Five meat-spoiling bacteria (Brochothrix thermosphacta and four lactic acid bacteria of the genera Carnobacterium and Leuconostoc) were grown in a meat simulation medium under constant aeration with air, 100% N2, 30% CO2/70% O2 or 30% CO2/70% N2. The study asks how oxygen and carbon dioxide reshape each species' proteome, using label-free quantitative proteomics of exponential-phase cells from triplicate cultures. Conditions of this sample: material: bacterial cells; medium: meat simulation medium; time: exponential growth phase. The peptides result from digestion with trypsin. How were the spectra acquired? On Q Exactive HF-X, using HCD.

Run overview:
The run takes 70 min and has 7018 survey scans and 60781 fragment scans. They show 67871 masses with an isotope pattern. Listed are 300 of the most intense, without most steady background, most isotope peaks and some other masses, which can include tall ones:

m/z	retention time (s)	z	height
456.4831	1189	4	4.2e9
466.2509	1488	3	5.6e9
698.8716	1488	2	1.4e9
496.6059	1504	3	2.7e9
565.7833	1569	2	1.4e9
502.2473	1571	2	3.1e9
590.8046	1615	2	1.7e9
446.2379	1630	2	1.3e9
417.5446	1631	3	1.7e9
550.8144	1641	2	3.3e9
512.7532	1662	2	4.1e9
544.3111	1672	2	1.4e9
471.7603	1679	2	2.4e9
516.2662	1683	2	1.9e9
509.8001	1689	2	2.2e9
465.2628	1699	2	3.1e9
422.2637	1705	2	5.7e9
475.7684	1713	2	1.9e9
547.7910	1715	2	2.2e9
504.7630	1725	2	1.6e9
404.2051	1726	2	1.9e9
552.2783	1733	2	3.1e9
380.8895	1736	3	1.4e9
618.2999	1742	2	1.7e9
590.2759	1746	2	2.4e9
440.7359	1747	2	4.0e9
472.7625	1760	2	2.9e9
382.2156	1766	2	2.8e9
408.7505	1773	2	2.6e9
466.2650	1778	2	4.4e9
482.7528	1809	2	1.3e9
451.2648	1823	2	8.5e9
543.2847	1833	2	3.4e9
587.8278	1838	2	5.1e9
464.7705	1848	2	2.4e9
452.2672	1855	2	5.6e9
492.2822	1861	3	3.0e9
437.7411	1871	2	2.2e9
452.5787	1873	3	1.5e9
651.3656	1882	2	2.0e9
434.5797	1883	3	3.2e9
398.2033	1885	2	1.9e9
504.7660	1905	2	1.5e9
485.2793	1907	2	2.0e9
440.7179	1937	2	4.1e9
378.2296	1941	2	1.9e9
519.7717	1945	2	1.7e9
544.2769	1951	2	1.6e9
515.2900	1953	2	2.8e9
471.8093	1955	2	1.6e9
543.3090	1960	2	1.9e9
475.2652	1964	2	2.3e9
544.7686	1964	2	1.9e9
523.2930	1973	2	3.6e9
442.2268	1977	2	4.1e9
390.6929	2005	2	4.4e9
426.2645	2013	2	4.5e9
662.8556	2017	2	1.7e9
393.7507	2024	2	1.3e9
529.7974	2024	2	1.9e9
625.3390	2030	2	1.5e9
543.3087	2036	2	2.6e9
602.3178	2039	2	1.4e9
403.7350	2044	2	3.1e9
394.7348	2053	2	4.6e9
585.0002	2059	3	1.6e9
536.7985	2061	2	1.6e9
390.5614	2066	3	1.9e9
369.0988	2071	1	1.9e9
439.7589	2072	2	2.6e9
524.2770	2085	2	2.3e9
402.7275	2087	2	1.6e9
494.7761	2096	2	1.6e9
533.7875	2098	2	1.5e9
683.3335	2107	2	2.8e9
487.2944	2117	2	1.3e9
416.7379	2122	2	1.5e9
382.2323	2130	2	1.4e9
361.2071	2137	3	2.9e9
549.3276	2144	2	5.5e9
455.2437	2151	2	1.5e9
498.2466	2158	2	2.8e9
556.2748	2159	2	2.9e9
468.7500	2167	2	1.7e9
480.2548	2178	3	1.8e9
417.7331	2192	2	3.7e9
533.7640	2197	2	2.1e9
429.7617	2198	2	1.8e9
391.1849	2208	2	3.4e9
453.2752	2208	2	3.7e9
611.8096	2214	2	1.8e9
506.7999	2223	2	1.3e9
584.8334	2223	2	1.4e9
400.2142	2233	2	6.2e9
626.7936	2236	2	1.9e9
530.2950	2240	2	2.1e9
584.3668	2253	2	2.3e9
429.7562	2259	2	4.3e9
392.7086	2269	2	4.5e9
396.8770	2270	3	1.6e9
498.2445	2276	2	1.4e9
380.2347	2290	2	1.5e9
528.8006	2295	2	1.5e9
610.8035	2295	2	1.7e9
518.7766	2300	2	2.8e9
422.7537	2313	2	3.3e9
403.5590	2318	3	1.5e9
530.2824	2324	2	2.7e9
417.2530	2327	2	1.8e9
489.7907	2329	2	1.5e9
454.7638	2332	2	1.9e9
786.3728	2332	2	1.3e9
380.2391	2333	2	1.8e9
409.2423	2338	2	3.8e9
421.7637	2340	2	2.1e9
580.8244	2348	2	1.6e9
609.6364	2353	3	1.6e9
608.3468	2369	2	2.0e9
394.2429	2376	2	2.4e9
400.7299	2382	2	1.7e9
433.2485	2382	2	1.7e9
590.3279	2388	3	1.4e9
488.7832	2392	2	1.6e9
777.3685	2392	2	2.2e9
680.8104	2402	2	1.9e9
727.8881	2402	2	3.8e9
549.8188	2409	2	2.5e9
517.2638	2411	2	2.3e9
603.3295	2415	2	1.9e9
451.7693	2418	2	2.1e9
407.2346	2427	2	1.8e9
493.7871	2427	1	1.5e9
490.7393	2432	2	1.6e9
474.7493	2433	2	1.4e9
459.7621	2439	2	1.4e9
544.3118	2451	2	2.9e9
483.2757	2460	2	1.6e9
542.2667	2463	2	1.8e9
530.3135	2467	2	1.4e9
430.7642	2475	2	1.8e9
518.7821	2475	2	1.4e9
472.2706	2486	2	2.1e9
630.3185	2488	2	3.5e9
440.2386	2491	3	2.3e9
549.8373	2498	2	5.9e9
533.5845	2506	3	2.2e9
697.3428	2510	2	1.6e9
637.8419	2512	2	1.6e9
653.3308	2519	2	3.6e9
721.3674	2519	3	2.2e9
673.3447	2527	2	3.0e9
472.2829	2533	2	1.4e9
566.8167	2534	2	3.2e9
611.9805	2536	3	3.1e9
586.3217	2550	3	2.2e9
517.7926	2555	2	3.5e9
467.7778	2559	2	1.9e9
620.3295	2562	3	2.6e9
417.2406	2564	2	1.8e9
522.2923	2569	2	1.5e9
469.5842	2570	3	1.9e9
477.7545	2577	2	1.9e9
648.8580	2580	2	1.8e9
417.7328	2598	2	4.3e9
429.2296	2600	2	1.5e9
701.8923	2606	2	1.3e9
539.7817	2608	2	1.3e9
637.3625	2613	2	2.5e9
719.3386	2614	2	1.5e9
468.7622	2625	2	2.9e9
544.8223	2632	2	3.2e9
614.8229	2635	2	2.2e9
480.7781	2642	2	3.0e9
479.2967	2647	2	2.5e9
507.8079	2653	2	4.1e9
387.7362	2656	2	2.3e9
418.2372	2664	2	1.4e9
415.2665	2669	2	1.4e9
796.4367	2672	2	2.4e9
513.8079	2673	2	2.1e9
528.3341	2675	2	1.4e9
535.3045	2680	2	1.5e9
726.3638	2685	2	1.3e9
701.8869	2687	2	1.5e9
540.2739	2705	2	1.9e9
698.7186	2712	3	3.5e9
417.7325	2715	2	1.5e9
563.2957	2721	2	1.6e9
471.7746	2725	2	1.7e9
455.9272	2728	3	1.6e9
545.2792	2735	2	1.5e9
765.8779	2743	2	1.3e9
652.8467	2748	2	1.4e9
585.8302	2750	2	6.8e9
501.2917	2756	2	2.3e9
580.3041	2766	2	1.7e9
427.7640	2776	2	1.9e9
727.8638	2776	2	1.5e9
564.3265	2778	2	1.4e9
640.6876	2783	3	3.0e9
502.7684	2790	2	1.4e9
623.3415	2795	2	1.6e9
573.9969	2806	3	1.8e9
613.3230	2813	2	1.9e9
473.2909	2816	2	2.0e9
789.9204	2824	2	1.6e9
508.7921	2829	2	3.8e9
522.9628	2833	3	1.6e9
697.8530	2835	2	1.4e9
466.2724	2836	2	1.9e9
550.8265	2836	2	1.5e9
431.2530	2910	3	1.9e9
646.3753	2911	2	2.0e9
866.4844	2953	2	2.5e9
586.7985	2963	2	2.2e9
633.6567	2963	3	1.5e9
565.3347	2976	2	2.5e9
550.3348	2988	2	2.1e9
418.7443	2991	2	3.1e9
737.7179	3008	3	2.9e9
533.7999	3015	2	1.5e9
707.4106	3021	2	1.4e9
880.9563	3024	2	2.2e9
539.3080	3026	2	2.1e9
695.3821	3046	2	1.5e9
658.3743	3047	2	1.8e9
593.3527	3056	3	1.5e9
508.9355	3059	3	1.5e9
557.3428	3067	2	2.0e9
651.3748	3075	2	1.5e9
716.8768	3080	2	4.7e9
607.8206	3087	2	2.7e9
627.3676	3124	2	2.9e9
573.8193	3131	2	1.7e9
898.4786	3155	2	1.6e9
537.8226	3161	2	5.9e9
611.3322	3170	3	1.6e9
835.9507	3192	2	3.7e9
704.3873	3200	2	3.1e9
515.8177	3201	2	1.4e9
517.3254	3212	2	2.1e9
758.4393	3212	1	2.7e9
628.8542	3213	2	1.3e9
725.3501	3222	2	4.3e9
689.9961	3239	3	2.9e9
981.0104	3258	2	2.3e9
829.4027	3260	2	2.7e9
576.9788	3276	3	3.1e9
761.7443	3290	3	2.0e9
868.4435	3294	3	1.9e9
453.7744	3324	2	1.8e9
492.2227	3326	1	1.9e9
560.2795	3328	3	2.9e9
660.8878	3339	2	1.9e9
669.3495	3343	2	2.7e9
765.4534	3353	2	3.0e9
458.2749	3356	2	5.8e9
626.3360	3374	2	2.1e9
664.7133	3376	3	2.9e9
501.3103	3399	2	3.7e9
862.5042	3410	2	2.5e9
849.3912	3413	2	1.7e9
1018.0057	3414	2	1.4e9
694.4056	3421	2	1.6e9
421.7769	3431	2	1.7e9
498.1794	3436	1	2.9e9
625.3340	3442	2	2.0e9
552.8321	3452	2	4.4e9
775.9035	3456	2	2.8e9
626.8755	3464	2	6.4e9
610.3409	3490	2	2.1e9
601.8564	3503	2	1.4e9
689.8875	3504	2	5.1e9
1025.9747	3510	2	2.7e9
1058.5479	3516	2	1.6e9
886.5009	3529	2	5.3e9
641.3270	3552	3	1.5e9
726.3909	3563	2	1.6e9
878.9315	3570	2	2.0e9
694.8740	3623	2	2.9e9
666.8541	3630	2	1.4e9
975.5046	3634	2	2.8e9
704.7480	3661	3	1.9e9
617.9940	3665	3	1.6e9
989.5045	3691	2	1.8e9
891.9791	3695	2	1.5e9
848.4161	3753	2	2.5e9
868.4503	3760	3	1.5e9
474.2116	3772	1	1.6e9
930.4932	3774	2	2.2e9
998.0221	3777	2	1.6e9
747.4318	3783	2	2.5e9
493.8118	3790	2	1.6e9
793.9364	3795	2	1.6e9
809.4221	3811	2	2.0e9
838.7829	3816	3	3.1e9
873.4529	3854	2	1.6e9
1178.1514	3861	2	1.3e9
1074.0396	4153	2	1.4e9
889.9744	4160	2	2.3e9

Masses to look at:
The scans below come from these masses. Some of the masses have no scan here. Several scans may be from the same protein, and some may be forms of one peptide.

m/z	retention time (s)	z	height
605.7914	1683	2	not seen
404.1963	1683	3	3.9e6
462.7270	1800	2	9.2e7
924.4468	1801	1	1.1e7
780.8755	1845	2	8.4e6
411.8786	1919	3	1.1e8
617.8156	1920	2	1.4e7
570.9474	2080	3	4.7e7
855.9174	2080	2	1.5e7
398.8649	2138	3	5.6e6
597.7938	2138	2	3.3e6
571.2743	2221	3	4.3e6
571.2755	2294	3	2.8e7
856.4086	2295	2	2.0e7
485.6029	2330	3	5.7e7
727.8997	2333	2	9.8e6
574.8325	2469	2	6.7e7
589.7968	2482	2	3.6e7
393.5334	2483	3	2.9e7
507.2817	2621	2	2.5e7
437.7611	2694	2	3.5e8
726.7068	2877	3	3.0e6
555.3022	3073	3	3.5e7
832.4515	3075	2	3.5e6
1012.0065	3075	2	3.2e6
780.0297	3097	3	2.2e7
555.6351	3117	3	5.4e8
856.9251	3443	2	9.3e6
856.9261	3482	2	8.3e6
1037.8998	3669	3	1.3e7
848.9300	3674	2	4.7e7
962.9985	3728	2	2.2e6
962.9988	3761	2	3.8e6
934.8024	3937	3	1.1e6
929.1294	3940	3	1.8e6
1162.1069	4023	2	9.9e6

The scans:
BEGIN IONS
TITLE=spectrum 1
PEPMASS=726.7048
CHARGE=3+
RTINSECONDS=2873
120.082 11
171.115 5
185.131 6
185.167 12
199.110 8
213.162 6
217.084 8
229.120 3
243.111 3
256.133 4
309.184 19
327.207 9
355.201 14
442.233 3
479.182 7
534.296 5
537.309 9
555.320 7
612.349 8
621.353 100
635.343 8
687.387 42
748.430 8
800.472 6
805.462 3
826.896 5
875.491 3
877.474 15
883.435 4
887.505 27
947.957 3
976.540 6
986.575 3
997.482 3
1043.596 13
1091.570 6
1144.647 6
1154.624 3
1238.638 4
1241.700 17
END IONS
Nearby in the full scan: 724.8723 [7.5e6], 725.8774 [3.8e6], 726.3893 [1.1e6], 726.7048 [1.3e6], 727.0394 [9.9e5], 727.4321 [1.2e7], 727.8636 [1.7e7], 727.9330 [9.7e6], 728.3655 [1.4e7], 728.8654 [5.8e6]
Marked peaks: 185.13 is b2 | 826.90 is y15^2 | 883.44 is y16^2 | 947.96 is y17^2 | 997.48 is y18^2
Top hit: LAVELSDVSSESEALSEEKR 60%; alternatively something else 40%
From: Glycine--tRNA ligase beta subunit (glyS, A0ABS7V3V9), if the peptide is right
Likely also present: VIPTGVSLPSTGVAR/2 at m/z 727.43, with 213.16 is b2 | 687.39 is y7 | 800.47 is y8 | 887.51 is y9 | 986.58 is y10 | 1043.60 is y11 | 1144.65 is y12 | 1241.70 is y13

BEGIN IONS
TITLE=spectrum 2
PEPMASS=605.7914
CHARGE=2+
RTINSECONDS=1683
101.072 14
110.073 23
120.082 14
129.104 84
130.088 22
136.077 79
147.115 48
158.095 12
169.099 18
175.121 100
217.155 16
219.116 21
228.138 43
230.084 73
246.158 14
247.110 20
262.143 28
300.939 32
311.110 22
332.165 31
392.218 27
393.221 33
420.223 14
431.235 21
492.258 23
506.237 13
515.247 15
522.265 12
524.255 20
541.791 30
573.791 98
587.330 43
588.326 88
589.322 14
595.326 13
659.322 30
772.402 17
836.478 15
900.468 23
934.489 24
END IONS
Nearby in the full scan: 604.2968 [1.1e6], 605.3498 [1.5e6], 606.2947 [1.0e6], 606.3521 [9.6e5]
Marked peaks: 101.07 is imm Q | 110.07 is imm H | 129.10 is y1-H2O | 130.09 is y1-NH3 | 136.08 is imm Y | 147.12 is y1 | 247.11 is b2-CH4SO | 262.14 is y2 | 311.11 is b2 | 492.26 is y8-CH4SO^2 | 515.25 is y8-H2O^2 | 522.27 is y4 | 524.26 is y8^2 | 573.79 is parent-CH4SO^2 | 595.33 is y5-CH4SO | 659.32 is y5 | 772.40 is y6 | 900.47 is y7
Top hit: YM(ox)QLHM(ox)IDK 99%
From: Glycine--tRNA ligase beta subunit (glyS, A0ABS7V3V9)

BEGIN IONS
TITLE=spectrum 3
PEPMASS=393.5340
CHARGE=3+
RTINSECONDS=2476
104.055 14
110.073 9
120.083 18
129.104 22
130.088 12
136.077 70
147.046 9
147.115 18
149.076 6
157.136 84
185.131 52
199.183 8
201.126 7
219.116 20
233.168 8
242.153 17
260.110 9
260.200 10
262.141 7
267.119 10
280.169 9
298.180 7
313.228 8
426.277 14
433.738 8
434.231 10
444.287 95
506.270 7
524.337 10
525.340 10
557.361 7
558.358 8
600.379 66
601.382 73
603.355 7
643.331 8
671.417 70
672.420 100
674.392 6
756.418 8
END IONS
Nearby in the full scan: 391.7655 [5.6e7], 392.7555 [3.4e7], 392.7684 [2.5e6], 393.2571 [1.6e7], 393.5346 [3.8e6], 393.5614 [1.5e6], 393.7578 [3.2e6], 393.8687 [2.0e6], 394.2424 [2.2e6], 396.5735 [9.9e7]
Marked peaks: 104.06 is imm M | 110.07 is imm H | 129.10 is y1-H2O | 130.09 is y1-NH3 | 136.08 is imm Y | 147.12 is y1 | 262.14 is y2 | 267.12 is a2 | 433.74 is y7-H2O^2 | 434.23 is y7-NH3^2 | 506.27 is y4 | 643.33 is y5 | 756.42 is y6
Top hit: YMQLHMIDK 99%
From: Glycine--tRNA ligase beta subunit (glyS, A0ABS7V3V9)

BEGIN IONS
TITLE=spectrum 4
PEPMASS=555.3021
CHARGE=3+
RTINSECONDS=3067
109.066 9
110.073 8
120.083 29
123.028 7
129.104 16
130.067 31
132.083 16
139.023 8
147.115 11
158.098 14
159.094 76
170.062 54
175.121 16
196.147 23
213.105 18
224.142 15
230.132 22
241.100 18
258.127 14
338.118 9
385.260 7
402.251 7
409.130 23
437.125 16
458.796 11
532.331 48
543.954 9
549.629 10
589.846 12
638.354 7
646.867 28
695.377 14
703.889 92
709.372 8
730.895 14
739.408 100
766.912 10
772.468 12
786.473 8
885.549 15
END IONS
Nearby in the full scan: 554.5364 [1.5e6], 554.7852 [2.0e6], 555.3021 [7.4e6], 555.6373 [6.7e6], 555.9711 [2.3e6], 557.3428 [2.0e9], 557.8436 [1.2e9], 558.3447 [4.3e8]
Marked peaks: 120.08 is imm F | 159.09 is imm W | 175.12 is y1 | 230.13 is a2 | 258.13 is b2 | 385.26 is y3 | 402.25 is y6^2 | 458.80 is y7^2 | 532.33 is y8^2 | 549.63 is parent-NH3^3 | 589.85 is y9^2 | 638.35 is y10-NH3^2 | 646.87 is y10^2 | 695.38 is y11-NH3^2 | 703.89 is y11^2 | 730.90 is y12-NH3^2 | 739.41 is y12^2 | 786.47 is y6-NH3
Top hit: WANNDFLYVRPIR 99%
From: Glycine--tRNA ligase beta subunit (glyS, A0ABS7V3V9)

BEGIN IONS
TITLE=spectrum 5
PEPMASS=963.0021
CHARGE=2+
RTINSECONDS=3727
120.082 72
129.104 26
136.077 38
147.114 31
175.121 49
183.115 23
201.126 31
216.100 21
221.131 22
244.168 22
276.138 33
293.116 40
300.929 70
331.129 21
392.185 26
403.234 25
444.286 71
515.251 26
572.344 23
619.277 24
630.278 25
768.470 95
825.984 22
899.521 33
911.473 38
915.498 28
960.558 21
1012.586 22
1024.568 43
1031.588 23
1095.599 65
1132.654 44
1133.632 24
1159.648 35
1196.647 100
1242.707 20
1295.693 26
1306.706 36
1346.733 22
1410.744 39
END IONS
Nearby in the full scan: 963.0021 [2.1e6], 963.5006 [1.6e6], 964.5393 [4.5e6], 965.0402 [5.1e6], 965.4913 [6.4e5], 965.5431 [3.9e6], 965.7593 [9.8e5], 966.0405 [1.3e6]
Marked peaks: 120.08 is imm F | 175.12 is y1 | 183.12 is b2-H2O | 201.13 is b2 | 403.23 is y3 | 515.25 is b5 | 630.28 is b6 | 911.47 is y7 | 960.56 is y8-CH4SO | 1024.57 is y8 | 1095.60 is y9 | 1132.65 is y10-CH4SO | 1196.65 is y10 | 1410.74 is y12
Top hit: VTENADVTAIM(ox)TFILDR 99%
From: Glycine--tRNA ligase beta subunit (glyS, A0ABS7V3V9)

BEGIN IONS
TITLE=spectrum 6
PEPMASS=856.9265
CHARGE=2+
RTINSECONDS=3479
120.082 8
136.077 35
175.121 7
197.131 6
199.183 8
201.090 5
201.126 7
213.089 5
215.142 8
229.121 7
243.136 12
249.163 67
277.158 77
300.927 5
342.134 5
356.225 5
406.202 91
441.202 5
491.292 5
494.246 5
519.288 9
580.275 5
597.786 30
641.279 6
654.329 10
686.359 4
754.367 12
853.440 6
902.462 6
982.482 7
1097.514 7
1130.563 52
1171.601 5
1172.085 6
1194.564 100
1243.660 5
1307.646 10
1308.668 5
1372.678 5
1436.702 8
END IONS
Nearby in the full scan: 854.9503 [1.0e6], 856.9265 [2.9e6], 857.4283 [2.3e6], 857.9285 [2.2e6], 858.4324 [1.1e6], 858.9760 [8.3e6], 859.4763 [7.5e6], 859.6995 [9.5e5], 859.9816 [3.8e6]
Marked peaks: 136.08 is imm Y | 175.12 is y1 | 201.13 is internal EV-CO | 213.09 is internal PD | 215.14 is internal LE-CO | 229.12 is internal EV | 243.14 is internal LE | 249.16 is a2 | 277.16 is b2 | 342.13 is internal PDE | 356.23 is internal LEL | 406.20 is b3 | 441.20 is internal PDEV | 491.29 is a4 | 494.25 is y4 | 519.29 is b4 | 597.79 is y10^2 | 641.28 is y5 | 654.33 is y11^2 | 754.37 is y6 | 853.44 is y7 | 982.48 is y8 | 1097.51 is y9 | 1130.56 is y10-CH4SO | 1194.56 is y10 | 1307.65 is y11 | 1436.70 is y12
Top hit: YLELPDEVLM(ox)TSMR 95%
From: Glycine--tRNA ligase beta subunit (glyS, A0ABS7V3V9)

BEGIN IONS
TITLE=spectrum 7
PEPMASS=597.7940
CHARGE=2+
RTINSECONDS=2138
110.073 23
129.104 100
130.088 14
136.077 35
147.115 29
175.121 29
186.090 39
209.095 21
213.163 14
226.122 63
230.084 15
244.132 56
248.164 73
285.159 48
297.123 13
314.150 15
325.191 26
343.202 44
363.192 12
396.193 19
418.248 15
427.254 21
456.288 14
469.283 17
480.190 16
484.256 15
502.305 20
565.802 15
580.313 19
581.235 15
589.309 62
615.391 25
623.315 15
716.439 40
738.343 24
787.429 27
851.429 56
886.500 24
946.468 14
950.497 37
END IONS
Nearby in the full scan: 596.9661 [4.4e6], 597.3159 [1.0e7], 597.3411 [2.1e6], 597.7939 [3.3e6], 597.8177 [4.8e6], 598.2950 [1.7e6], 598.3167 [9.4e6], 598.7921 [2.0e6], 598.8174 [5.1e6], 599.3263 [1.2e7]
Marked peaks: 110.07 is imm H | 130.09 is y1-NH3 | 136.08 is imm Y | 147.12 is y1 | 244.13 is y2-H2O
Top hit: YM(ox)QLHMIDK 40%; alternatively YMQLHM(ox)IDK 20%; alternatively something else 40%
Positional isomers that this scan does not fully resolve.
From: Glycine--tRNA ligase beta subunit (glyS, A0ABS7V3V9), if the peptide is right

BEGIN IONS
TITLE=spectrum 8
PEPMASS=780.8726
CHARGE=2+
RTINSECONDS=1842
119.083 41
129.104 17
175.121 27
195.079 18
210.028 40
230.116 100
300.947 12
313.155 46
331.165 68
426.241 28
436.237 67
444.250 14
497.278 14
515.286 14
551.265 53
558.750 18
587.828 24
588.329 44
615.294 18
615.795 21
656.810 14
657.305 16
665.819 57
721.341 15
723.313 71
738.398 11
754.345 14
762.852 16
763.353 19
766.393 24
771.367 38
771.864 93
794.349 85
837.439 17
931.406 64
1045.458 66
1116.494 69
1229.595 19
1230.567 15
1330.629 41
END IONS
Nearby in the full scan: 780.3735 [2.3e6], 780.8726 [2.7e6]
Marked peaks: 175.12 is y1 | 230.12 is b2 | 313.16 is b3-H2O | 331.17 is b3 | 426.24 is b4-H2O | 436.24 is y3 | 444.25 is b4 | 497.28 is b5-H2O | 515.29 is b5 | 551.27 is y4 | 558.75 is y10^2 | 615.29 is y11^2 | 615.80 is y11^2 iso1 | 656.81 is y12-H2O^2 | 657.31 is y12-NH3^2 | 665.82 is y12^2 | 721.34 is y13-NH3^2 | 723.31 is y6 | 738.40 is a7 | 766.39 is b7 | 771.37 is parent-H2O^2 | 771.86 is parent-NH3^2 | 794.35 is y7 | 837.44 is b8 | 931.41 is y8 | 1045.46 is y9 | 1116.49 is y10 | 1330.63 is y12
Top hit: TQTLANHAGDDNFR as its M+1 isotope 99%
From: Glycine--tRNA ligase beta subunit (glyS, A0ABS7V3V9)

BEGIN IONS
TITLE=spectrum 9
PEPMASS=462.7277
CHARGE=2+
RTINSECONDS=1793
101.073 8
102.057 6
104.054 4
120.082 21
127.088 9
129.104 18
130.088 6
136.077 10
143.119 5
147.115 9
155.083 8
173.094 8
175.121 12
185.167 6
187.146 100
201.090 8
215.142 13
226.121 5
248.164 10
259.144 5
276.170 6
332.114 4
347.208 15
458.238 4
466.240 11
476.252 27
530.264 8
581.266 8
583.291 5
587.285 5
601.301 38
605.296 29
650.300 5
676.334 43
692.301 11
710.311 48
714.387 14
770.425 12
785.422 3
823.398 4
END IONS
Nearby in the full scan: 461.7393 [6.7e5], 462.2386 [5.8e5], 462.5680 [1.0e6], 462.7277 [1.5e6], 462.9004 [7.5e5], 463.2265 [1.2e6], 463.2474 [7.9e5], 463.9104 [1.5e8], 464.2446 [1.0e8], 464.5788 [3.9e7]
Marked peaks: 102.06 is imm E | 104.05 is imm M | 129.10 is y1-H2O | 130.09 is y1-NH3 | 147.12 is y1 | 187.15 is a2 | 215.14 is b2 | 248.16 is y2 | 332.11 is internal EDS | 466.24 is y4 | 581.27 is y5 | 692.30 is y6-H2O | 710.31 is y6 | 823.40 is y7
Top hit: TIEDSMTK 99%
From: Glycine--tRNA ligase beta subunit (glyS, A0ABS7V3V9)

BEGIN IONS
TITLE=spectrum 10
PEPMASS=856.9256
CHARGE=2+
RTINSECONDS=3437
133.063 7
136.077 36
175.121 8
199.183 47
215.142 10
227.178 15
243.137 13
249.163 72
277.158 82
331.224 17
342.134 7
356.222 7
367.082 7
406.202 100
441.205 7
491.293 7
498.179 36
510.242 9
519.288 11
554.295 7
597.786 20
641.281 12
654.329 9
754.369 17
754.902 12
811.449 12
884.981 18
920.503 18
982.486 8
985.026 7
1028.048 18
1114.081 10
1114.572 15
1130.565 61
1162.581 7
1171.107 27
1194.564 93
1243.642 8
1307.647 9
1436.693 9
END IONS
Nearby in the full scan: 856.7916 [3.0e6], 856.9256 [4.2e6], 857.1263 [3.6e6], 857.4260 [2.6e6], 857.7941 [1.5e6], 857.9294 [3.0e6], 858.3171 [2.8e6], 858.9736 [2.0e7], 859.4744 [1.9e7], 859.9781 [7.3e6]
The same precursor as scan 6. A modification may sit on another residue here, which would move the fragments between the two sites. The peaks in common include that scan's y5, y6, y8, y10, y10^2, y11, y11^2 and y12.
Marked peaks: 136.08 is imm Y | 175.12 is y1 | 215.14 is internal LE-CO | 243.14 is internal LE | 249.16 is a2 | 277.16 is b2 | 342.13 is internal PDE | 356.22 is internal LEL | 406.20 is b3 | 441.21 is internal PDEV | 491.29 is a4 | 510.24 is y4 | 519.29 is b4 | 597.79 is y10^2 | 641.28 is y5 | 654.33 is y11^2 | 754.37 is y6 | 982.49 is y8 | 1130.57 is y10-CH4SO | 1194.56 is y10 | 1307.65 is y11 | 1436.69 is y12
Top hit: YLELPDEVLMTSM(ox)R 90%; alternatively YLELPDEVLM(ox)TSMR 5%
Positional isomers that this scan does not fully resolve.
From: Glycine--tRNA ligase beta subunit (glyS, A0ABS7V3V9)

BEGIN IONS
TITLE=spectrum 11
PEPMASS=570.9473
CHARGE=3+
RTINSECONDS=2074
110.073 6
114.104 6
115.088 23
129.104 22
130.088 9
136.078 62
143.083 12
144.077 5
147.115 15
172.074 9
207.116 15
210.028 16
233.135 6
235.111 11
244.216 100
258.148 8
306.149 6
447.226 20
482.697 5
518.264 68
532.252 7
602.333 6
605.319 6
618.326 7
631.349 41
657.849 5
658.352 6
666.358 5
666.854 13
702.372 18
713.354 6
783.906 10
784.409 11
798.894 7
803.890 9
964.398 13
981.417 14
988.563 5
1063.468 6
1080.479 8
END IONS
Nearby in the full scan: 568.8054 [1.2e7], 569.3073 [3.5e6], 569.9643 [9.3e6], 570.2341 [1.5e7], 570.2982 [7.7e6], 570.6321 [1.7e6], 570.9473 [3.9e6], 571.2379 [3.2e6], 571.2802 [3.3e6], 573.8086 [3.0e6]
Marked peaks: 110.07 is imm H | 129.10 is y1-H2O | 130.09 is y1-NH3 | 144.08 is a2 | 147.12 is y1 | 172.07 is b2 | 258.15 is y2-H2O | 447.23 is y4 | 482.70 is b9-NH3^2 | 518.26 is y5 | 605.32 is y11^2 | 631.35 is y6 | 798.89 is y15^2 | 981.42 is b9 | 1063.47 is b10-NH3 | 1080.48 is b10
Top hit: NGNSEHLDNVIAGNEK 99%
From: a variant or close relative of Glycine--tRNA ligase beta subunit (glyS, A0ABS7V3V9)

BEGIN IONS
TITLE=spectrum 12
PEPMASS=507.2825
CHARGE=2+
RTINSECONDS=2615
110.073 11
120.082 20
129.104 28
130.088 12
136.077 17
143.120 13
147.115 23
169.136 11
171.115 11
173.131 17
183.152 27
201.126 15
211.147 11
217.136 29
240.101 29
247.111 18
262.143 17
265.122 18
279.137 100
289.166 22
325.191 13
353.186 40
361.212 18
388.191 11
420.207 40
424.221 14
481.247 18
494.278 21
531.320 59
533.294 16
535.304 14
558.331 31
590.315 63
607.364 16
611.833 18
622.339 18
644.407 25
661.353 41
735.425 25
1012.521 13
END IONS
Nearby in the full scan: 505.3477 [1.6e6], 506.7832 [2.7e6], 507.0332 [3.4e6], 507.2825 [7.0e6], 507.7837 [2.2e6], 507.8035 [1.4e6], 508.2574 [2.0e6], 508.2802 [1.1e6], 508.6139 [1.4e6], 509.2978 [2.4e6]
Marked peaks: 110.07 is imm H | 136.08 is imm Y | 173.13 is a2 | 201.13 is b2 | 279.14 is y2 | 494.28 is b5 | 607.36 is b6 | 735.43 is b7
Top hit: LSVGHIQPY 98%
From: Glycine--tRNA ligase beta subunit (glyS, A0ABS7V3V9)

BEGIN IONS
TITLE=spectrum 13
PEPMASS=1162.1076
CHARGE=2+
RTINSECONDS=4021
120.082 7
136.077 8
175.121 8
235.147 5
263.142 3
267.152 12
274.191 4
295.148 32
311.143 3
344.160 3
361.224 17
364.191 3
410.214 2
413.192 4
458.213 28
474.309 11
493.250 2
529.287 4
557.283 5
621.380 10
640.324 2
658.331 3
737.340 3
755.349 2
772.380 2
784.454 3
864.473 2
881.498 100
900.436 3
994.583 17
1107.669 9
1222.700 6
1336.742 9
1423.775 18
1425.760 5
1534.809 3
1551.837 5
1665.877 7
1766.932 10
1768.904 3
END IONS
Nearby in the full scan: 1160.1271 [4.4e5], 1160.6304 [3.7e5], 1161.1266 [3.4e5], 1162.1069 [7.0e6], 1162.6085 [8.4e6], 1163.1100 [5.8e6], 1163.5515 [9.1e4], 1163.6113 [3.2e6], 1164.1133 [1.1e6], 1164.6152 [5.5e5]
Marked peaks: 120.08 is imm F | 136.08 is imm Y | 175.12 is y1 | 235.15 is internal YV-CO | 263.14 is internal YV | 267.15 is a2 | 274.19 is y2 | 295.15 is b2 | 311.14 is internal FY | 344.16 is internal TNQ | 361.22 is y3 | 364.19 is internal YVT | 410.21 is internal FYV | 458.21 is b3 | 474.31 is y4 | 529.29 is a4 | 557.28 is b4 | 621.38 is y5 | 640.32 is b5-H2O | 658.33 is b5 | 755.35 is b6-NH3 | 772.38 is b6 | 864.47 is y7-NH3 | 881.50 is y7 | 900.44 is b7 | 994.58 is y8 | 1107.67 is y9 | 1222.70 is y10 | 1336.74 is y11 | 1423.78 is y12 | 1534.81 is y13-NH3 | 1551.84 is y13 | 1665.88 is y14 | 1766.93 is y15
Top hit: FFYVTNQSNDLLPYFLSVR 99%
From: Glycine--tRNA ligase beta subunit (glyS, A0ABS7V3V9)

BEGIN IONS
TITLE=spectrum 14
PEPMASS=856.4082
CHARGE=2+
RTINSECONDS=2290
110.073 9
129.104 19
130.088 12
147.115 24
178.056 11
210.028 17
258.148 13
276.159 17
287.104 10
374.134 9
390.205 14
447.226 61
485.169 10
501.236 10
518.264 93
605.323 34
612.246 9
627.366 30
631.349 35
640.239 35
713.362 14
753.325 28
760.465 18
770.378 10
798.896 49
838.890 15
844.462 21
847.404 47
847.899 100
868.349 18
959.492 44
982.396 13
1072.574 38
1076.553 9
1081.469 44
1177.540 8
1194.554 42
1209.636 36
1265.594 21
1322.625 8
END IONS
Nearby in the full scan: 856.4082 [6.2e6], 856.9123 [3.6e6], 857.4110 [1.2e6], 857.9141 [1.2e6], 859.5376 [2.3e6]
Compared with scan 11, this peptide measures about 0.98 Da heavier. Recurring here: scan 11's y1, y4, y5, y6, y11^2 and y15^2. Moved by the same mass: scan 11's b9 to 982.40, b10 to 1081.47.
Marked peaks: 110.07 is imm H | 129.10 is y1-H2O | 130.09 is y1-NH3 | 147.12 is y1 | 258.15 is y2-H2O | 276.16 is y2 | 287.10 is b3 | 374.13 is b4 | 390.21 is y3 | 447.23 is y4 | 485.17 is b5-H2O | 501.24 is y5-NH3 | 518.26 is y5 | 605.32 is y11^2 | 612.25 is a6 | 631.35 is y6 | 640.24 is b6 | 713.36 is y13^2 | 753.33 is b7 | 770.38 is y14^2 | 798.90 is y15^2 | 844.46 is y8 | 847.40 is parent-H2O^2 | 847.90 is parent-NH3^2 | 868.35 is b8 | 959.49 is y9 | 982.40 is b9 | 1072.57 is y10 | 1081.47 is b10 | 1194.55 is b11 | 1209.64 is y11 | 1265.59 is b12 | 1322.63 is b13
Top hit: N(deam)GNSEHLDNVIAGNEK 99%
From: a variant or close relative of Glycine--tRNA ligase beta subunit (glyS, A0ABS7V3V9)

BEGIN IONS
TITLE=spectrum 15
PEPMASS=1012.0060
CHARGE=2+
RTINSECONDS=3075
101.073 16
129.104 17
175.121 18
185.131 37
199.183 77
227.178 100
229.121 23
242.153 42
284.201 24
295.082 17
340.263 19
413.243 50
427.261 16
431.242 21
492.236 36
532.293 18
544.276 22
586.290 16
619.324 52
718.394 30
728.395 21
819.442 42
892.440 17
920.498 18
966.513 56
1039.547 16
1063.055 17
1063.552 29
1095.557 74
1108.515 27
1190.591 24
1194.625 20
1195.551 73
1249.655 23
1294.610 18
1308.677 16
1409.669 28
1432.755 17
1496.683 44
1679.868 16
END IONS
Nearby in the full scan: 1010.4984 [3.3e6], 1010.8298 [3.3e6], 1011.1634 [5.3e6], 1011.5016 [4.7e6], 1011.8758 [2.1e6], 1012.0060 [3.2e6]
Marked peaks: 129.10 is y1-H2O | 185.13 is b2 | 284.20 is b3 | 413.24 is b4 | 492.24 is y4 | 728.40 is b7 | 892.44 is y8 | 1108.52 is y10 | 1195.55 is y11 | 1294.61 is y12 | 1496.68 is y14
Top hit: LAVELSDVSSESEALSEEK as its M+1 isotope 99%
From: Glycine--tRNA ligase beta subunit (glyS, A0ABS7V3V9)

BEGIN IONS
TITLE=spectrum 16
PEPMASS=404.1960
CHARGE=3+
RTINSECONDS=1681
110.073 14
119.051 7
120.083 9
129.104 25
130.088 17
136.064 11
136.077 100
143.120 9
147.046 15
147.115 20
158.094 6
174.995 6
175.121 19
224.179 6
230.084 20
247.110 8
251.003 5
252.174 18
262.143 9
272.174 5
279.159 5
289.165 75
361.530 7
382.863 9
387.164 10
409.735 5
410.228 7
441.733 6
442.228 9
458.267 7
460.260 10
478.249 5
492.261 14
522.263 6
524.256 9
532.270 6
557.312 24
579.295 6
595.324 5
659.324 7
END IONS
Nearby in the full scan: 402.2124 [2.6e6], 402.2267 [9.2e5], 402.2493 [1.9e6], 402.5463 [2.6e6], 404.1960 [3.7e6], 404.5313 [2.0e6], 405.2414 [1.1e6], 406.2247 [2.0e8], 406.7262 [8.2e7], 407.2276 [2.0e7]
Same neutral mass as scan 2, at another charge and at about the same time. Shared peaks include scan 2's y1, y2, y4, y5 and y8^2.
Marked peaks: 110.07 is imm H | 129.10 is y1-H2O | 130.09 is y1-NH3 | 136.08 is imm Y | 147.12 is y1 | 247.11 is b2-CH4SO | 262.14 is y2 | 382.86 is parent-CH4SO^3 | 441.73 is y7-H2O^2 | 442.23 is y7-NH3^2 | 458.27 is y4-CH4SO | 492.26 is y8-CH4SO^2 | 522.26 is y4 | 524.26 is y8^2 | 595.32 is y5-CH4SO | 659.32 is y5
Top hit: YM(ox)QLHM(ox)IDK 99%
From: Glycine--tRNA ligase beta subunit (glyS, A0ABS7V3V9)

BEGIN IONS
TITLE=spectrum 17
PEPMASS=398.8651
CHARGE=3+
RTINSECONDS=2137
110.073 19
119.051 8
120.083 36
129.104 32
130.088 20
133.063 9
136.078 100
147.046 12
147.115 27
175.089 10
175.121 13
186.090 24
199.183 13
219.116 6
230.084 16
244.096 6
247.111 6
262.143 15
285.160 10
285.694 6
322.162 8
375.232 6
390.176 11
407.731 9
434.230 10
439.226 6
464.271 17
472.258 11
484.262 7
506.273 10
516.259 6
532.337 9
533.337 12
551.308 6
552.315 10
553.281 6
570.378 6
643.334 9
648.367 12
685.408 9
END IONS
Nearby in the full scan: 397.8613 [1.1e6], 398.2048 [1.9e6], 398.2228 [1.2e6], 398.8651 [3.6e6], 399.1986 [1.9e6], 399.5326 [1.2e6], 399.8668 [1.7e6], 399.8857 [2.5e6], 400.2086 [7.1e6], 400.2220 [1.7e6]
Relative to scan 16, the neutral mass is about 15.99 Da lighter. Recurring here: that scan's y1 and y2. Shifted by that mass, divided by the ion's charge: scan 16's y4 to 506.27, y5 to 643.33, y8^2 to 516.26.
Marked peaks: 110.07 is imm H | 129.10 is y1-H2O | 130.09 is y1-NH3 | 136.08 is imm Y | 147.12 is y1 | 247.11 is b2-CH4SO | 262.14 is y2 | 322.16 is y5^2 | 375.23 is y3 | 434.23 is y7-NH3^2 | 484.26 is y8-CH4SO^2 | 506.27 is y4 | 516.26 is y8^2 | 643.33 is y5
Top hit: YM(ox)QLHMIDK 98%
From: Glycine--tRNA ligase beta subunit (glyS, A0ABS7V3V9)

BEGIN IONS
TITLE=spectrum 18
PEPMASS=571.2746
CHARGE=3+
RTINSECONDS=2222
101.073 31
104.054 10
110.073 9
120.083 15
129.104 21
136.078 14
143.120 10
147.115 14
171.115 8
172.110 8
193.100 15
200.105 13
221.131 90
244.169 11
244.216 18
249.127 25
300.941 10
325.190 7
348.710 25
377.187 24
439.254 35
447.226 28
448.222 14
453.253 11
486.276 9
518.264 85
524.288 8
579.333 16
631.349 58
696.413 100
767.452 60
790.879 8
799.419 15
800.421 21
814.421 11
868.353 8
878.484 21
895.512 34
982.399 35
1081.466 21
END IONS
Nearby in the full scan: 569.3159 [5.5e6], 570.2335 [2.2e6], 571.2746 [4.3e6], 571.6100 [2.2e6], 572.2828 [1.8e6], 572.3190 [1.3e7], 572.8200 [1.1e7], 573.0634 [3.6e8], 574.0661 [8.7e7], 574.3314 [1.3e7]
Same neutral mass as scan 14, at another charge. Shared peaks include scan 14's b8, b9, b10, y1, y4, y5 and y6.
Marked peaks: 110.07 is imm H | 129.10 is y1-H2O | 147.12 is y1 | 447.23 is y4 | 518.26 is y5 | 631.35 is y6 | 868.35 is b8 | 982.40 is b9 | 1081.47 is b10
Top hit: N(deam)GNSEHLDNVIAGNEK 80%; alternatively something else 20%
From: a variant or close relative of Glycine--tRNA ligase beta subunit (glyS, A0ABS7V3V9), if the peptide is right

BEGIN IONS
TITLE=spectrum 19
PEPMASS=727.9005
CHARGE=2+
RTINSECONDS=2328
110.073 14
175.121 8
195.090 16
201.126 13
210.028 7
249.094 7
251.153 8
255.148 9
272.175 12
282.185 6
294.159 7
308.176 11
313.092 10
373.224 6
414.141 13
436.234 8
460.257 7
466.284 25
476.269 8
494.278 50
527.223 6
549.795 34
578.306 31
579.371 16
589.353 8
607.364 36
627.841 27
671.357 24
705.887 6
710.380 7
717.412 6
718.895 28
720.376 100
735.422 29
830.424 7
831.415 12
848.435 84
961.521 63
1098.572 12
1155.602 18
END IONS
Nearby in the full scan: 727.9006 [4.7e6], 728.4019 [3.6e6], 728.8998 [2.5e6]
Against scan 12, the neutral mass is about 441.24 Da heavier. Recurring here: scan 12's b2, b5, b6 and b7. Moved by the same mass: that scan's y2 to 720.38 (y6 here).
Marked peaks: 110.07 is imm H | 175.12 is y1 | 195.09 is internal GH | 201.13 is b2 | 251.15 is internal HI | 255.15 is y2-NH3 | 272.18 is y2 | 282.19 is b3-H2O | 294.16 is internal VGH | 308.18 is internal GHI | 373.22 is y3 | 436.23 is internal GHIQ | 460.26 is y4 | 466.28 is a5 | 476.27 is b5-H2O | 494.28 is b5 | 549.80 is y9^2 | 578.31 is y10^2 | 579.37 is a6 | 589.35 is b6-H2O | 607.36 is b6 | 627.84 is y11^2 | 671.36 is y12^2 | 717.41 is b7-H2O | 718.90 is parent-H2O^2 | 720.38 is y6 | 735.42 is b7 | 830.42 is y7-H2O | 831.42 is y7-NH3 | 848.44 is y7 | 961.52 is y8 | 1098.57 is y9 | 1155.60 is y10
Top hit: LSVGHIQPYSTPR 99%
From: Glycine--tRNA ligase beta subunit (glyS, A0ABS7V3V9)

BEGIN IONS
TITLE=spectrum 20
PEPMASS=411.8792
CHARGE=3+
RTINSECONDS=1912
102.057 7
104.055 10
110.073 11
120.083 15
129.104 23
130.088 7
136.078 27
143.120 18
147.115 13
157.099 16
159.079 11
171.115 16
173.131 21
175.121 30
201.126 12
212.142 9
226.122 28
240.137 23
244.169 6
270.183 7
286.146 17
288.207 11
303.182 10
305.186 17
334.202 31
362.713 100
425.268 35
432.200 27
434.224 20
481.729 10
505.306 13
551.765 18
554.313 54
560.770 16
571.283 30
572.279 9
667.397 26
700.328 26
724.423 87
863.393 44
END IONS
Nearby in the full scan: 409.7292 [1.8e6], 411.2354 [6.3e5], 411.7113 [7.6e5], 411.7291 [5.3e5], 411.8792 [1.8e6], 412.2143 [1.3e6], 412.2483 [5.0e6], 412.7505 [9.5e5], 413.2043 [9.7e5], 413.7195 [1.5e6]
Marked peaks: 102.06 is imm E | 104.06 is imm M | 110.07 is imm H | 136.08 is imm Y | 143.12 is a2 | 171.12 is b2 | 175.12 is y1 | 244.17 is a3 | 286.15 is y4^2 | 303.18 is y2 | 432.20 is y6^2 | 434.22 is y3 | 551.77 is y9-H2O^2 | 560.77 is y9^2 | 571.28 is y4 | 700.33 is y5 | 863.39 is y6
Top hit: IGTVYEHMQR 99%
From: Glycine--tRNA ligase beta subunit (glyS, A0ABS7V3V9)

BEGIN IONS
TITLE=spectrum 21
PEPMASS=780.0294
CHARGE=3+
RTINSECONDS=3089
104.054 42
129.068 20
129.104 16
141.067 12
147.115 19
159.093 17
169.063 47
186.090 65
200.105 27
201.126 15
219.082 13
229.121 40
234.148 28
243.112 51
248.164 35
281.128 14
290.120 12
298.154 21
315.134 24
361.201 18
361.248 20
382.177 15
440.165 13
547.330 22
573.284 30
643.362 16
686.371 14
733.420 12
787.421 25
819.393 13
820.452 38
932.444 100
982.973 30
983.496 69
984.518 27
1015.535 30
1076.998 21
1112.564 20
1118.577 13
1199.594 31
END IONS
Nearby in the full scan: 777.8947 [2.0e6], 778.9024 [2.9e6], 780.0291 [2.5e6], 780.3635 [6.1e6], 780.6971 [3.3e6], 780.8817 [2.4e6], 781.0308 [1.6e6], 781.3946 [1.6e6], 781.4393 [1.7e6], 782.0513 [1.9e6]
Marked peaks: 104.05 is imm M | 129.10 is y1-H2O | 147.12 is y1 | 159.09 is imm W | 169.06 is b2-NH3 | 186.09 is b2 | 243.11 is b3 | 248.16 is y2 | 290.12 is internal GMT | 361.25 is y3 | 547.33 is y4 | 819.39 is y13^2 | 932.44 is y15^2 | 982.97 is y16^2 | 1077.00 is y18^2 | 1118.58 is y9
Top hit: GQGMTPENFEEHDGYVWLTK 99%
From: Glycine--tRNA ligase beta subunit (glyS, A0ABS7V3V9)
Likely also present: LDMSEYSDLTAVSK/2 at m/z 779.88, with 229.12 is b2 | 234.15 is y2 | 733.42 is y7 | 820.45 is y8 | 1112.56 is y10 | 1199.59 is y11

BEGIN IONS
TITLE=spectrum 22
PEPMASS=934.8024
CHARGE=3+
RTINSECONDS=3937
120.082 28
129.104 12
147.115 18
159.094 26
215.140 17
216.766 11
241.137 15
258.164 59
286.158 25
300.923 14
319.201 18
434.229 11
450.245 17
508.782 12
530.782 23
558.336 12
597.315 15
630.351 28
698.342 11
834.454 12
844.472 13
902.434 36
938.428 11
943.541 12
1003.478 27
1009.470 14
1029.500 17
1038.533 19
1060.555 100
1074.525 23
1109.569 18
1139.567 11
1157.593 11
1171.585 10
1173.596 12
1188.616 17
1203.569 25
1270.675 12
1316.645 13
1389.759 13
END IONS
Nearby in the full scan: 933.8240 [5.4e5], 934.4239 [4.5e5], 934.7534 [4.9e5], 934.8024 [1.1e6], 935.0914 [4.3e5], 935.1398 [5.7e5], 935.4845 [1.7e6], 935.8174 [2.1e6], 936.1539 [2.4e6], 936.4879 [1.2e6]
Marked peaks: no ion series assigned
Top hit: unassigned

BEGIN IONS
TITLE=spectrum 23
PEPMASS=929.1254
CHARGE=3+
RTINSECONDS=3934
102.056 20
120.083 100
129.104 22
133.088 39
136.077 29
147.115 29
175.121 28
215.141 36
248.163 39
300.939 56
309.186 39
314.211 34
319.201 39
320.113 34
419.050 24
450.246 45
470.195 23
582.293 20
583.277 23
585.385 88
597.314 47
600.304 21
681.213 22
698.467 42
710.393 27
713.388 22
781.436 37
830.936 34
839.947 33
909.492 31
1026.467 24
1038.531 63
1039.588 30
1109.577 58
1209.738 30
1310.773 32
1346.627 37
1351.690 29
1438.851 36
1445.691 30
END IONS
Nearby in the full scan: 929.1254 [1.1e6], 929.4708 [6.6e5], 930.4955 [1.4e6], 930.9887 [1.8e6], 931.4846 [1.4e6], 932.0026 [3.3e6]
Marked peaks: 102.06 is imm E | 120.08 is imm F | 129.10 is y1-H2O | 147.12 is y1 | 248.16 is y2 | 319.20 is y3 | 450.25 is y4 | 470.20 is b5-NH3 | 582.29 is b6-H2O | 583.28 is b6-NH3 | 597.31 is y5 | 600.30 is b6 | 710.39 is y6 | 713.39 is b7 | 781.44 is y7 | 909.49 is y8 | 1038.53 is y9 | 1109.58 is y10 | 1351.69 is y12
Top hit: QATEGLIDESLFENQAEQALFMATK as its M+1 isotope 65%; alternatively QATEGLIDESLFEN(deam)QAEQALFMATK 25%; alternatively QATEGLIDESLFENQ(deam)AEQALFMATK 5%
Deamidation and a 13C precursor both add about 1 Da.
From: Glycine--tRNA ligase beta subunit (glyS, A0ABS7V3V9)

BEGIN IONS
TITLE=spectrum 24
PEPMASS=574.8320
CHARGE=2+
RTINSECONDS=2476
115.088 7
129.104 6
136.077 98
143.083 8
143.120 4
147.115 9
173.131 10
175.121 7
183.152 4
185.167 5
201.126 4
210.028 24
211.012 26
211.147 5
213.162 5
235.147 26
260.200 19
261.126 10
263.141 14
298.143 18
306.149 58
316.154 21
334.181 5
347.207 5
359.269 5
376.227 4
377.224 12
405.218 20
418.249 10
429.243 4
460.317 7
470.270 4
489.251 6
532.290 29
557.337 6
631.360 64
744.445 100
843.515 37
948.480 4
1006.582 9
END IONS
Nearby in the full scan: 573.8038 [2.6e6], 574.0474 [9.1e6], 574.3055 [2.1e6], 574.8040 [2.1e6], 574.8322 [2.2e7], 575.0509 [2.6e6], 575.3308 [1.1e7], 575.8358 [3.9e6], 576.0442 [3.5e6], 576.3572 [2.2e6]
Marked peaks: 115.09 is a2 | 136.08 is imm Y | 143.08 is b2 | 175.12 is y1 | 185.17 is internal VI-CO | 213.16 is internal VI | 235.15 is internal YV-CO | 263.14 is internal YV | 306.15 is b3 | 334.18 is internal AYV | 347.21 is y3 | 376.23 is internal YVI | 377.22 is a4 | 405.22 is b4 | 418.25 is y4 | 532.29 is y5 | 631.36 is y6 | 744.45 is y7 | 843.52 is y8 | 1006.58 is y9
Top hit: AAYVIVNAATR 99%
From: Glycine--tRNA ligase beta subunit (glyS, A0ABS7V3V9)

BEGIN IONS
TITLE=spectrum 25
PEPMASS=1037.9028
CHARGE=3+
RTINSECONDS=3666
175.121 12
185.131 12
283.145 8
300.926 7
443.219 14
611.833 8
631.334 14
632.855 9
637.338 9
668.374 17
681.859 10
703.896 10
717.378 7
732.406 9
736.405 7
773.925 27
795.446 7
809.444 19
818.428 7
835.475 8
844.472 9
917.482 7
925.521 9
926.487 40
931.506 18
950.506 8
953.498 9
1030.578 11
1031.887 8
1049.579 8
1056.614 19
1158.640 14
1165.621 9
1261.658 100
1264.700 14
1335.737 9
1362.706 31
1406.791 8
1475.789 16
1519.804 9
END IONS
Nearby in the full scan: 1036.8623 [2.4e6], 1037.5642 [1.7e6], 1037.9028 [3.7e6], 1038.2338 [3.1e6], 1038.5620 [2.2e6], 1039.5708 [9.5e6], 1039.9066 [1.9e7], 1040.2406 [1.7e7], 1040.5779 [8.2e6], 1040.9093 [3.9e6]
Marked peaks: 175.12 is y1 | 185.13 is b2 | 631.33 is y11^2 | 632.86 is b12^2 | 637.34 is y5 | 668.37 is b13^2 | 681.86 is y12^2 | 703.90 is b14^2 | 732.41 is b15^2 | 736.41 is y6 | 773.93 is y14^2 | 809.44 is b17-H2O^2 | 835.48 is y7 | 925.52 is b19^2 | 950.51 is y8 | 1031.89 is parent-NH3^3 | 1049.58 is y9 | 1165.62 is b11 | 1261.66 is y11 | 1264.70 is b12 | 1335.74 is b13 | 1362.71 is y12 | 1406.79 is b14 | 1475.79 is y13
Top hit: LALDGDVRPDIVAAGTALTPDVDVVYIADR as its M+1 isotope 99%
From: Glycine--tRNA ligase beta subunit (glyS, A0ABS7V3V9)

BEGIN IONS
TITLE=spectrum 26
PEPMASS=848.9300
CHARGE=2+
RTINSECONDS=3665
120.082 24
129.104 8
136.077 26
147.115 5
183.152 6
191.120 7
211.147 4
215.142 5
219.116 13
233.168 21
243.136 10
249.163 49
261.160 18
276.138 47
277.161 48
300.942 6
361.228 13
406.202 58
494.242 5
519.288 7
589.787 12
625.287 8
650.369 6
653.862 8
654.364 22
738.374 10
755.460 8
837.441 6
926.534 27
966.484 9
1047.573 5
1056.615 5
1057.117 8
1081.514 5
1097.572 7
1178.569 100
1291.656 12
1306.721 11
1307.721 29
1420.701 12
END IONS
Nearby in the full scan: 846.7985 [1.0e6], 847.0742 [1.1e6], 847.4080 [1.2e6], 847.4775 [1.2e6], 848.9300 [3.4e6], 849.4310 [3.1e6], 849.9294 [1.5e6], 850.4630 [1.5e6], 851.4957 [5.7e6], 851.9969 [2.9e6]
Against scan 10, the neutral mass is about 15.99 Da lighter. Recurring here: that scan's b2, b3 and b4. Shifted by that mass: that scan's y4 to 494.24, y5 to 625.29, y6 to 738.37, y8 to 966.48, y10 to 1178.57.
Marked peaks: 136.08 is imm Y | 183.15 is internal LP-CO | 211.15 is internal LP | 215.14 is internal LE-CO | 243.14 is internal LE | 249.16 is a2 | 277.16 is b2 | 406.20 is b3 | 494.24 is y4 | 519.29 is b4 | 589.79 is y10^2 | 625.29 is y5 | 738.37 is y6 | 837.44 is y7 | 966.48 is y8 | 1081.51 is y9 | 1178.57 is y10 | 1291.66 is y11 | 1420.70 is y12
Top hit: YLELPDEVLMTSMR 99%
From: Glycine--tRNA ligase beta subunit (glyS, A0ABS7V3V9)

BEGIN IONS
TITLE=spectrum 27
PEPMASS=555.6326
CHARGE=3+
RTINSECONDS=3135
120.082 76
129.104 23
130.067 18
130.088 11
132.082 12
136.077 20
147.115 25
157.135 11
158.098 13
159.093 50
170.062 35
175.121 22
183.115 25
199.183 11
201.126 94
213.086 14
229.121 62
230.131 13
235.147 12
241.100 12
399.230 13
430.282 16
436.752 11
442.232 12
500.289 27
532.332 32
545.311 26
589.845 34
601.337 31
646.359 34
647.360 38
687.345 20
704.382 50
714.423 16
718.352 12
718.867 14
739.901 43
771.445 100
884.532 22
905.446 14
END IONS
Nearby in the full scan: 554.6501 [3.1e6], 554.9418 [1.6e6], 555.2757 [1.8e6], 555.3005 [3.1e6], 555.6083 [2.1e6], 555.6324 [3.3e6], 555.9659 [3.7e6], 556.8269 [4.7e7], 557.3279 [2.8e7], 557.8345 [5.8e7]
Relative to scan 4, the neutral mass is about 0.99 Da heavier. Recurring here: scan 4's y1, y8^2 and y9^2. Moved by the same mass, divided by the ion's charge: scan 4's y10^2 to 647.36, y11^2 to 704.38, y12^2 to 739.90.
Marked peaks: 120.08 is imm F | 136.08 is imm Y | 159.09 is imm W | 175.12 is y1 | 230.13 is a2 | 532.33 is y8^2 | 589.85 is y9^2 | 647.36 is y10^2 | 704.38 is y11^2 | 739.90 is y12^2
Top hit: WANN(deam)DFLYVRPIR 98%
From: Glycine--tRNA ligase beta subunit (glyS, A0ABS7V3V9)

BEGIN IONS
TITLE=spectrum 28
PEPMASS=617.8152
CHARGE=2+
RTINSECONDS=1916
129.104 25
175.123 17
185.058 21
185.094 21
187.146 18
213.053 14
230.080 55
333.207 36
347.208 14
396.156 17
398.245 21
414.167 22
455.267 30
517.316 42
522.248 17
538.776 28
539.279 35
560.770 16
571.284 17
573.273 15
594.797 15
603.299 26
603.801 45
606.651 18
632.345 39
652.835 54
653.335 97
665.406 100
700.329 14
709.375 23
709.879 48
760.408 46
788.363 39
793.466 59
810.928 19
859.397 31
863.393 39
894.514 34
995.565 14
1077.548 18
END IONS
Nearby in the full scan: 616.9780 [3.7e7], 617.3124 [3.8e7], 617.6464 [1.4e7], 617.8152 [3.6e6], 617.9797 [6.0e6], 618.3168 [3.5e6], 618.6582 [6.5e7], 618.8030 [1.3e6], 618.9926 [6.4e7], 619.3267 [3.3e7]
Marked peaks: 560.77 is y9^2 | 571.28 is y4 | 700.33 is y5 | 863.39 is y6
Top hit: IGTVYEHMQR as its M+1 isotope 80%; alternatively something else 20%
From: Glycine--tRNA ligase beta subunit (glyS, A0ABS7V3V9), if the peptide is right

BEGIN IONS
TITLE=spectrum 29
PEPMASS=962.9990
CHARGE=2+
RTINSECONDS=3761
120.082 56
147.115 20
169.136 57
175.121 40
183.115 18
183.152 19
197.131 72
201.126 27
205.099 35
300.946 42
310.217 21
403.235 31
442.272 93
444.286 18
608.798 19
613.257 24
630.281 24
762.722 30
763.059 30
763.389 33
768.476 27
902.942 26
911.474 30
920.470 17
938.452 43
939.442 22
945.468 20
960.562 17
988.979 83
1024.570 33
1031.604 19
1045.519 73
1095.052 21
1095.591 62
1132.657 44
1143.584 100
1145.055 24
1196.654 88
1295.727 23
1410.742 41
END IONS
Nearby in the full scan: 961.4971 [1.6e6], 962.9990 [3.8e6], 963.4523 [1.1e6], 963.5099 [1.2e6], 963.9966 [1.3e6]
Same precursor as scan 5. The peaks in common include that scan's b6, y1, y3, y7, y8, y9, y10 and y12.
Marked peaks: 120.08 is imm F | 175.12 is y1 | 183.12 is b2-H2O | 201.13 is b2 | 403.24 is y3 | 613.26 is b6-NH3 | 630.28 is b6 | 911.47 is y7 | 960.56 is y8-CH4SO | 1024.57 is y8 | 1031.60 is y9-CH4SO | 1095.59 is y9 | 1132.66 is y10-CH4SO | 1196.65 is y10 | 1295.73 is y11 | 1410.74 is y12
Top hit: VTENADVTAIM(ox)TFILDR 99%
From: Glycine--tRNA ligase beta subunit (glyS, A0ABS7V3V9)

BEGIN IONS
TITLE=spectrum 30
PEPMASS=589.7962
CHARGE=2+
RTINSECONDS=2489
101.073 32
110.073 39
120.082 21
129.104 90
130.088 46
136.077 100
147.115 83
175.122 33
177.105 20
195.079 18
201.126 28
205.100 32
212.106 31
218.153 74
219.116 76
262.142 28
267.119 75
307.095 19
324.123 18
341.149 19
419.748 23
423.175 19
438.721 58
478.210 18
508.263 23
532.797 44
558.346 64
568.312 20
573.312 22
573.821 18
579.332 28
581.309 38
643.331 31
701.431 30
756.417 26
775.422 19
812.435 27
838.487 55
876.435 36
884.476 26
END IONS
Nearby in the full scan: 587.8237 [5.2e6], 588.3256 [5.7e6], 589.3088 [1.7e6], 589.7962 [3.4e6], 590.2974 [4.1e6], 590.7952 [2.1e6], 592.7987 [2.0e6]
The same neutral mass as scan 3, in a different charge state and at about the same time. Recurring here: scan 3's y1, y2, y5 and y6.
Marked peaks: 101.07 is imm Q | 110.07 is imm H | 129.10 is y1-H2O | 130.09 is y1-NH3 | 136.08 is imm Y | 147.12 is y1 | 262.14 is y2 | 267.12 is a2 | 423.18 is b3 | 508.26 is y8^2 | 643.33 is y5 | 756.42 is y6 | 884.48 is y7
Top hit: YMQLHMIDK 99%
From: Glycine--tRNA ligase beta subunit (glyS, A0ABS7V3V9)

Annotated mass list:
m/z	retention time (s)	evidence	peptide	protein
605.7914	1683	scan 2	YM(ox)QLHM(ox)IDK	glyS
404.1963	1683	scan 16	YM(ox)QLHM(ox)IDK	glyS
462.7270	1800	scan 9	TIEDSMTK	glyS
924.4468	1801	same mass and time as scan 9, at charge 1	TIEDSMTK	glyS
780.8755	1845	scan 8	TQTLANHAGDDNFR as its M+1 isotope	glyS
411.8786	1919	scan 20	IGTVYEHMQR	glyS
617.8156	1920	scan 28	IGTVYEHMQR as its M+1 isotope (uncertain)	glyS, if the peptide is right
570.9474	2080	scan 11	NGNSEHLDNVIAGNEK	a variant or close relative of glyS
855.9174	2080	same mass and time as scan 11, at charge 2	NGNSEHLDNVIAGNEK	a variant or close relative of glyS
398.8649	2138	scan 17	YM(ox)QLHMIDK	glyS
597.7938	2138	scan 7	YM(ox)QLHMIDK (only a guess)	glyS, if the peptide is right
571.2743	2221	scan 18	N(deam)GNSEHLDNVIAGNEK (uncertain)	a variant or close relative of glyS, if the peptide is right
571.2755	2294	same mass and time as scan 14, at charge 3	N(deam)GNSEHLDNVIAGNEK	a variant or close relative of glyS
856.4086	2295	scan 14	N(deam)GNSEHLDNVIAGNEK	a variant or close relative of glyS
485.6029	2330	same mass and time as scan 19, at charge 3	LSVGHIQPYSTPR	glyS
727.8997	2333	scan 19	LSVGHIQPYSTPR	glyS
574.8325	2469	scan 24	AAYVIVNAATR	glyS
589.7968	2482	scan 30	YMQLHMIDK	glyS
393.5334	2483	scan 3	YMQLHMIDK	glyS
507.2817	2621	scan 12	LSVGHIQPY	glyS
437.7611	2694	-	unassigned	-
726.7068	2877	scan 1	LAVELSDVSSESEALSEEKR (uncertain)	glyS, if the peptide is right
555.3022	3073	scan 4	WANNDFLYVRPIR	glyS
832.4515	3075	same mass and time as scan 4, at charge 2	WANNDFLYVRPIR	glyS
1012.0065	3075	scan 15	LAVELSDVSSESEALSEEK as its M+1 isotope	glyS
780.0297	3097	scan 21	GQGMTPENFEEHDGYVWLTK	glyS
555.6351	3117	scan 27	WANN(deam)DFLYVRPIR	glyS
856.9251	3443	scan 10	YLELPDEVLMTSM(ox)R (site uncertain)	glyS
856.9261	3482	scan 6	YLELPDEVLM(ox)TSMR	glyS
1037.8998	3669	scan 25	LALDGDVRPDIVAAGTALTPDVDVVYIADR as its M+1 isotope	glyS
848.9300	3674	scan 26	YLELPDEVLMTSMR	glyS
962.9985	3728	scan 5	VTENADVTAIM(ox)TFILDR	glyS
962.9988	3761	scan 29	VTENADVTAIM(ox)TFILDR	glyS
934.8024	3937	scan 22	unassigned	-
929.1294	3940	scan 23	QATEGLIDESLFENQAEQALFMATK as its M+1 isotope (uncertain)	glyS
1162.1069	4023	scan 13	FFYVTNQSNDLLPYFLSVR	glyS

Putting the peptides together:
- Scans 2, 3, 4, 5, 6, 8, 9, 10, 11, 12, 13, 14, 15, 16, 17, 19, 20, 21, 23, 24, 25, 26, 27, 29 and 30: 16 peptides of Glycine--tRNA ligase beta subunit (glyS, A0ABS7V3V9) or of its close relatives. Scans 1, 7, 18 and 28 may belong here too.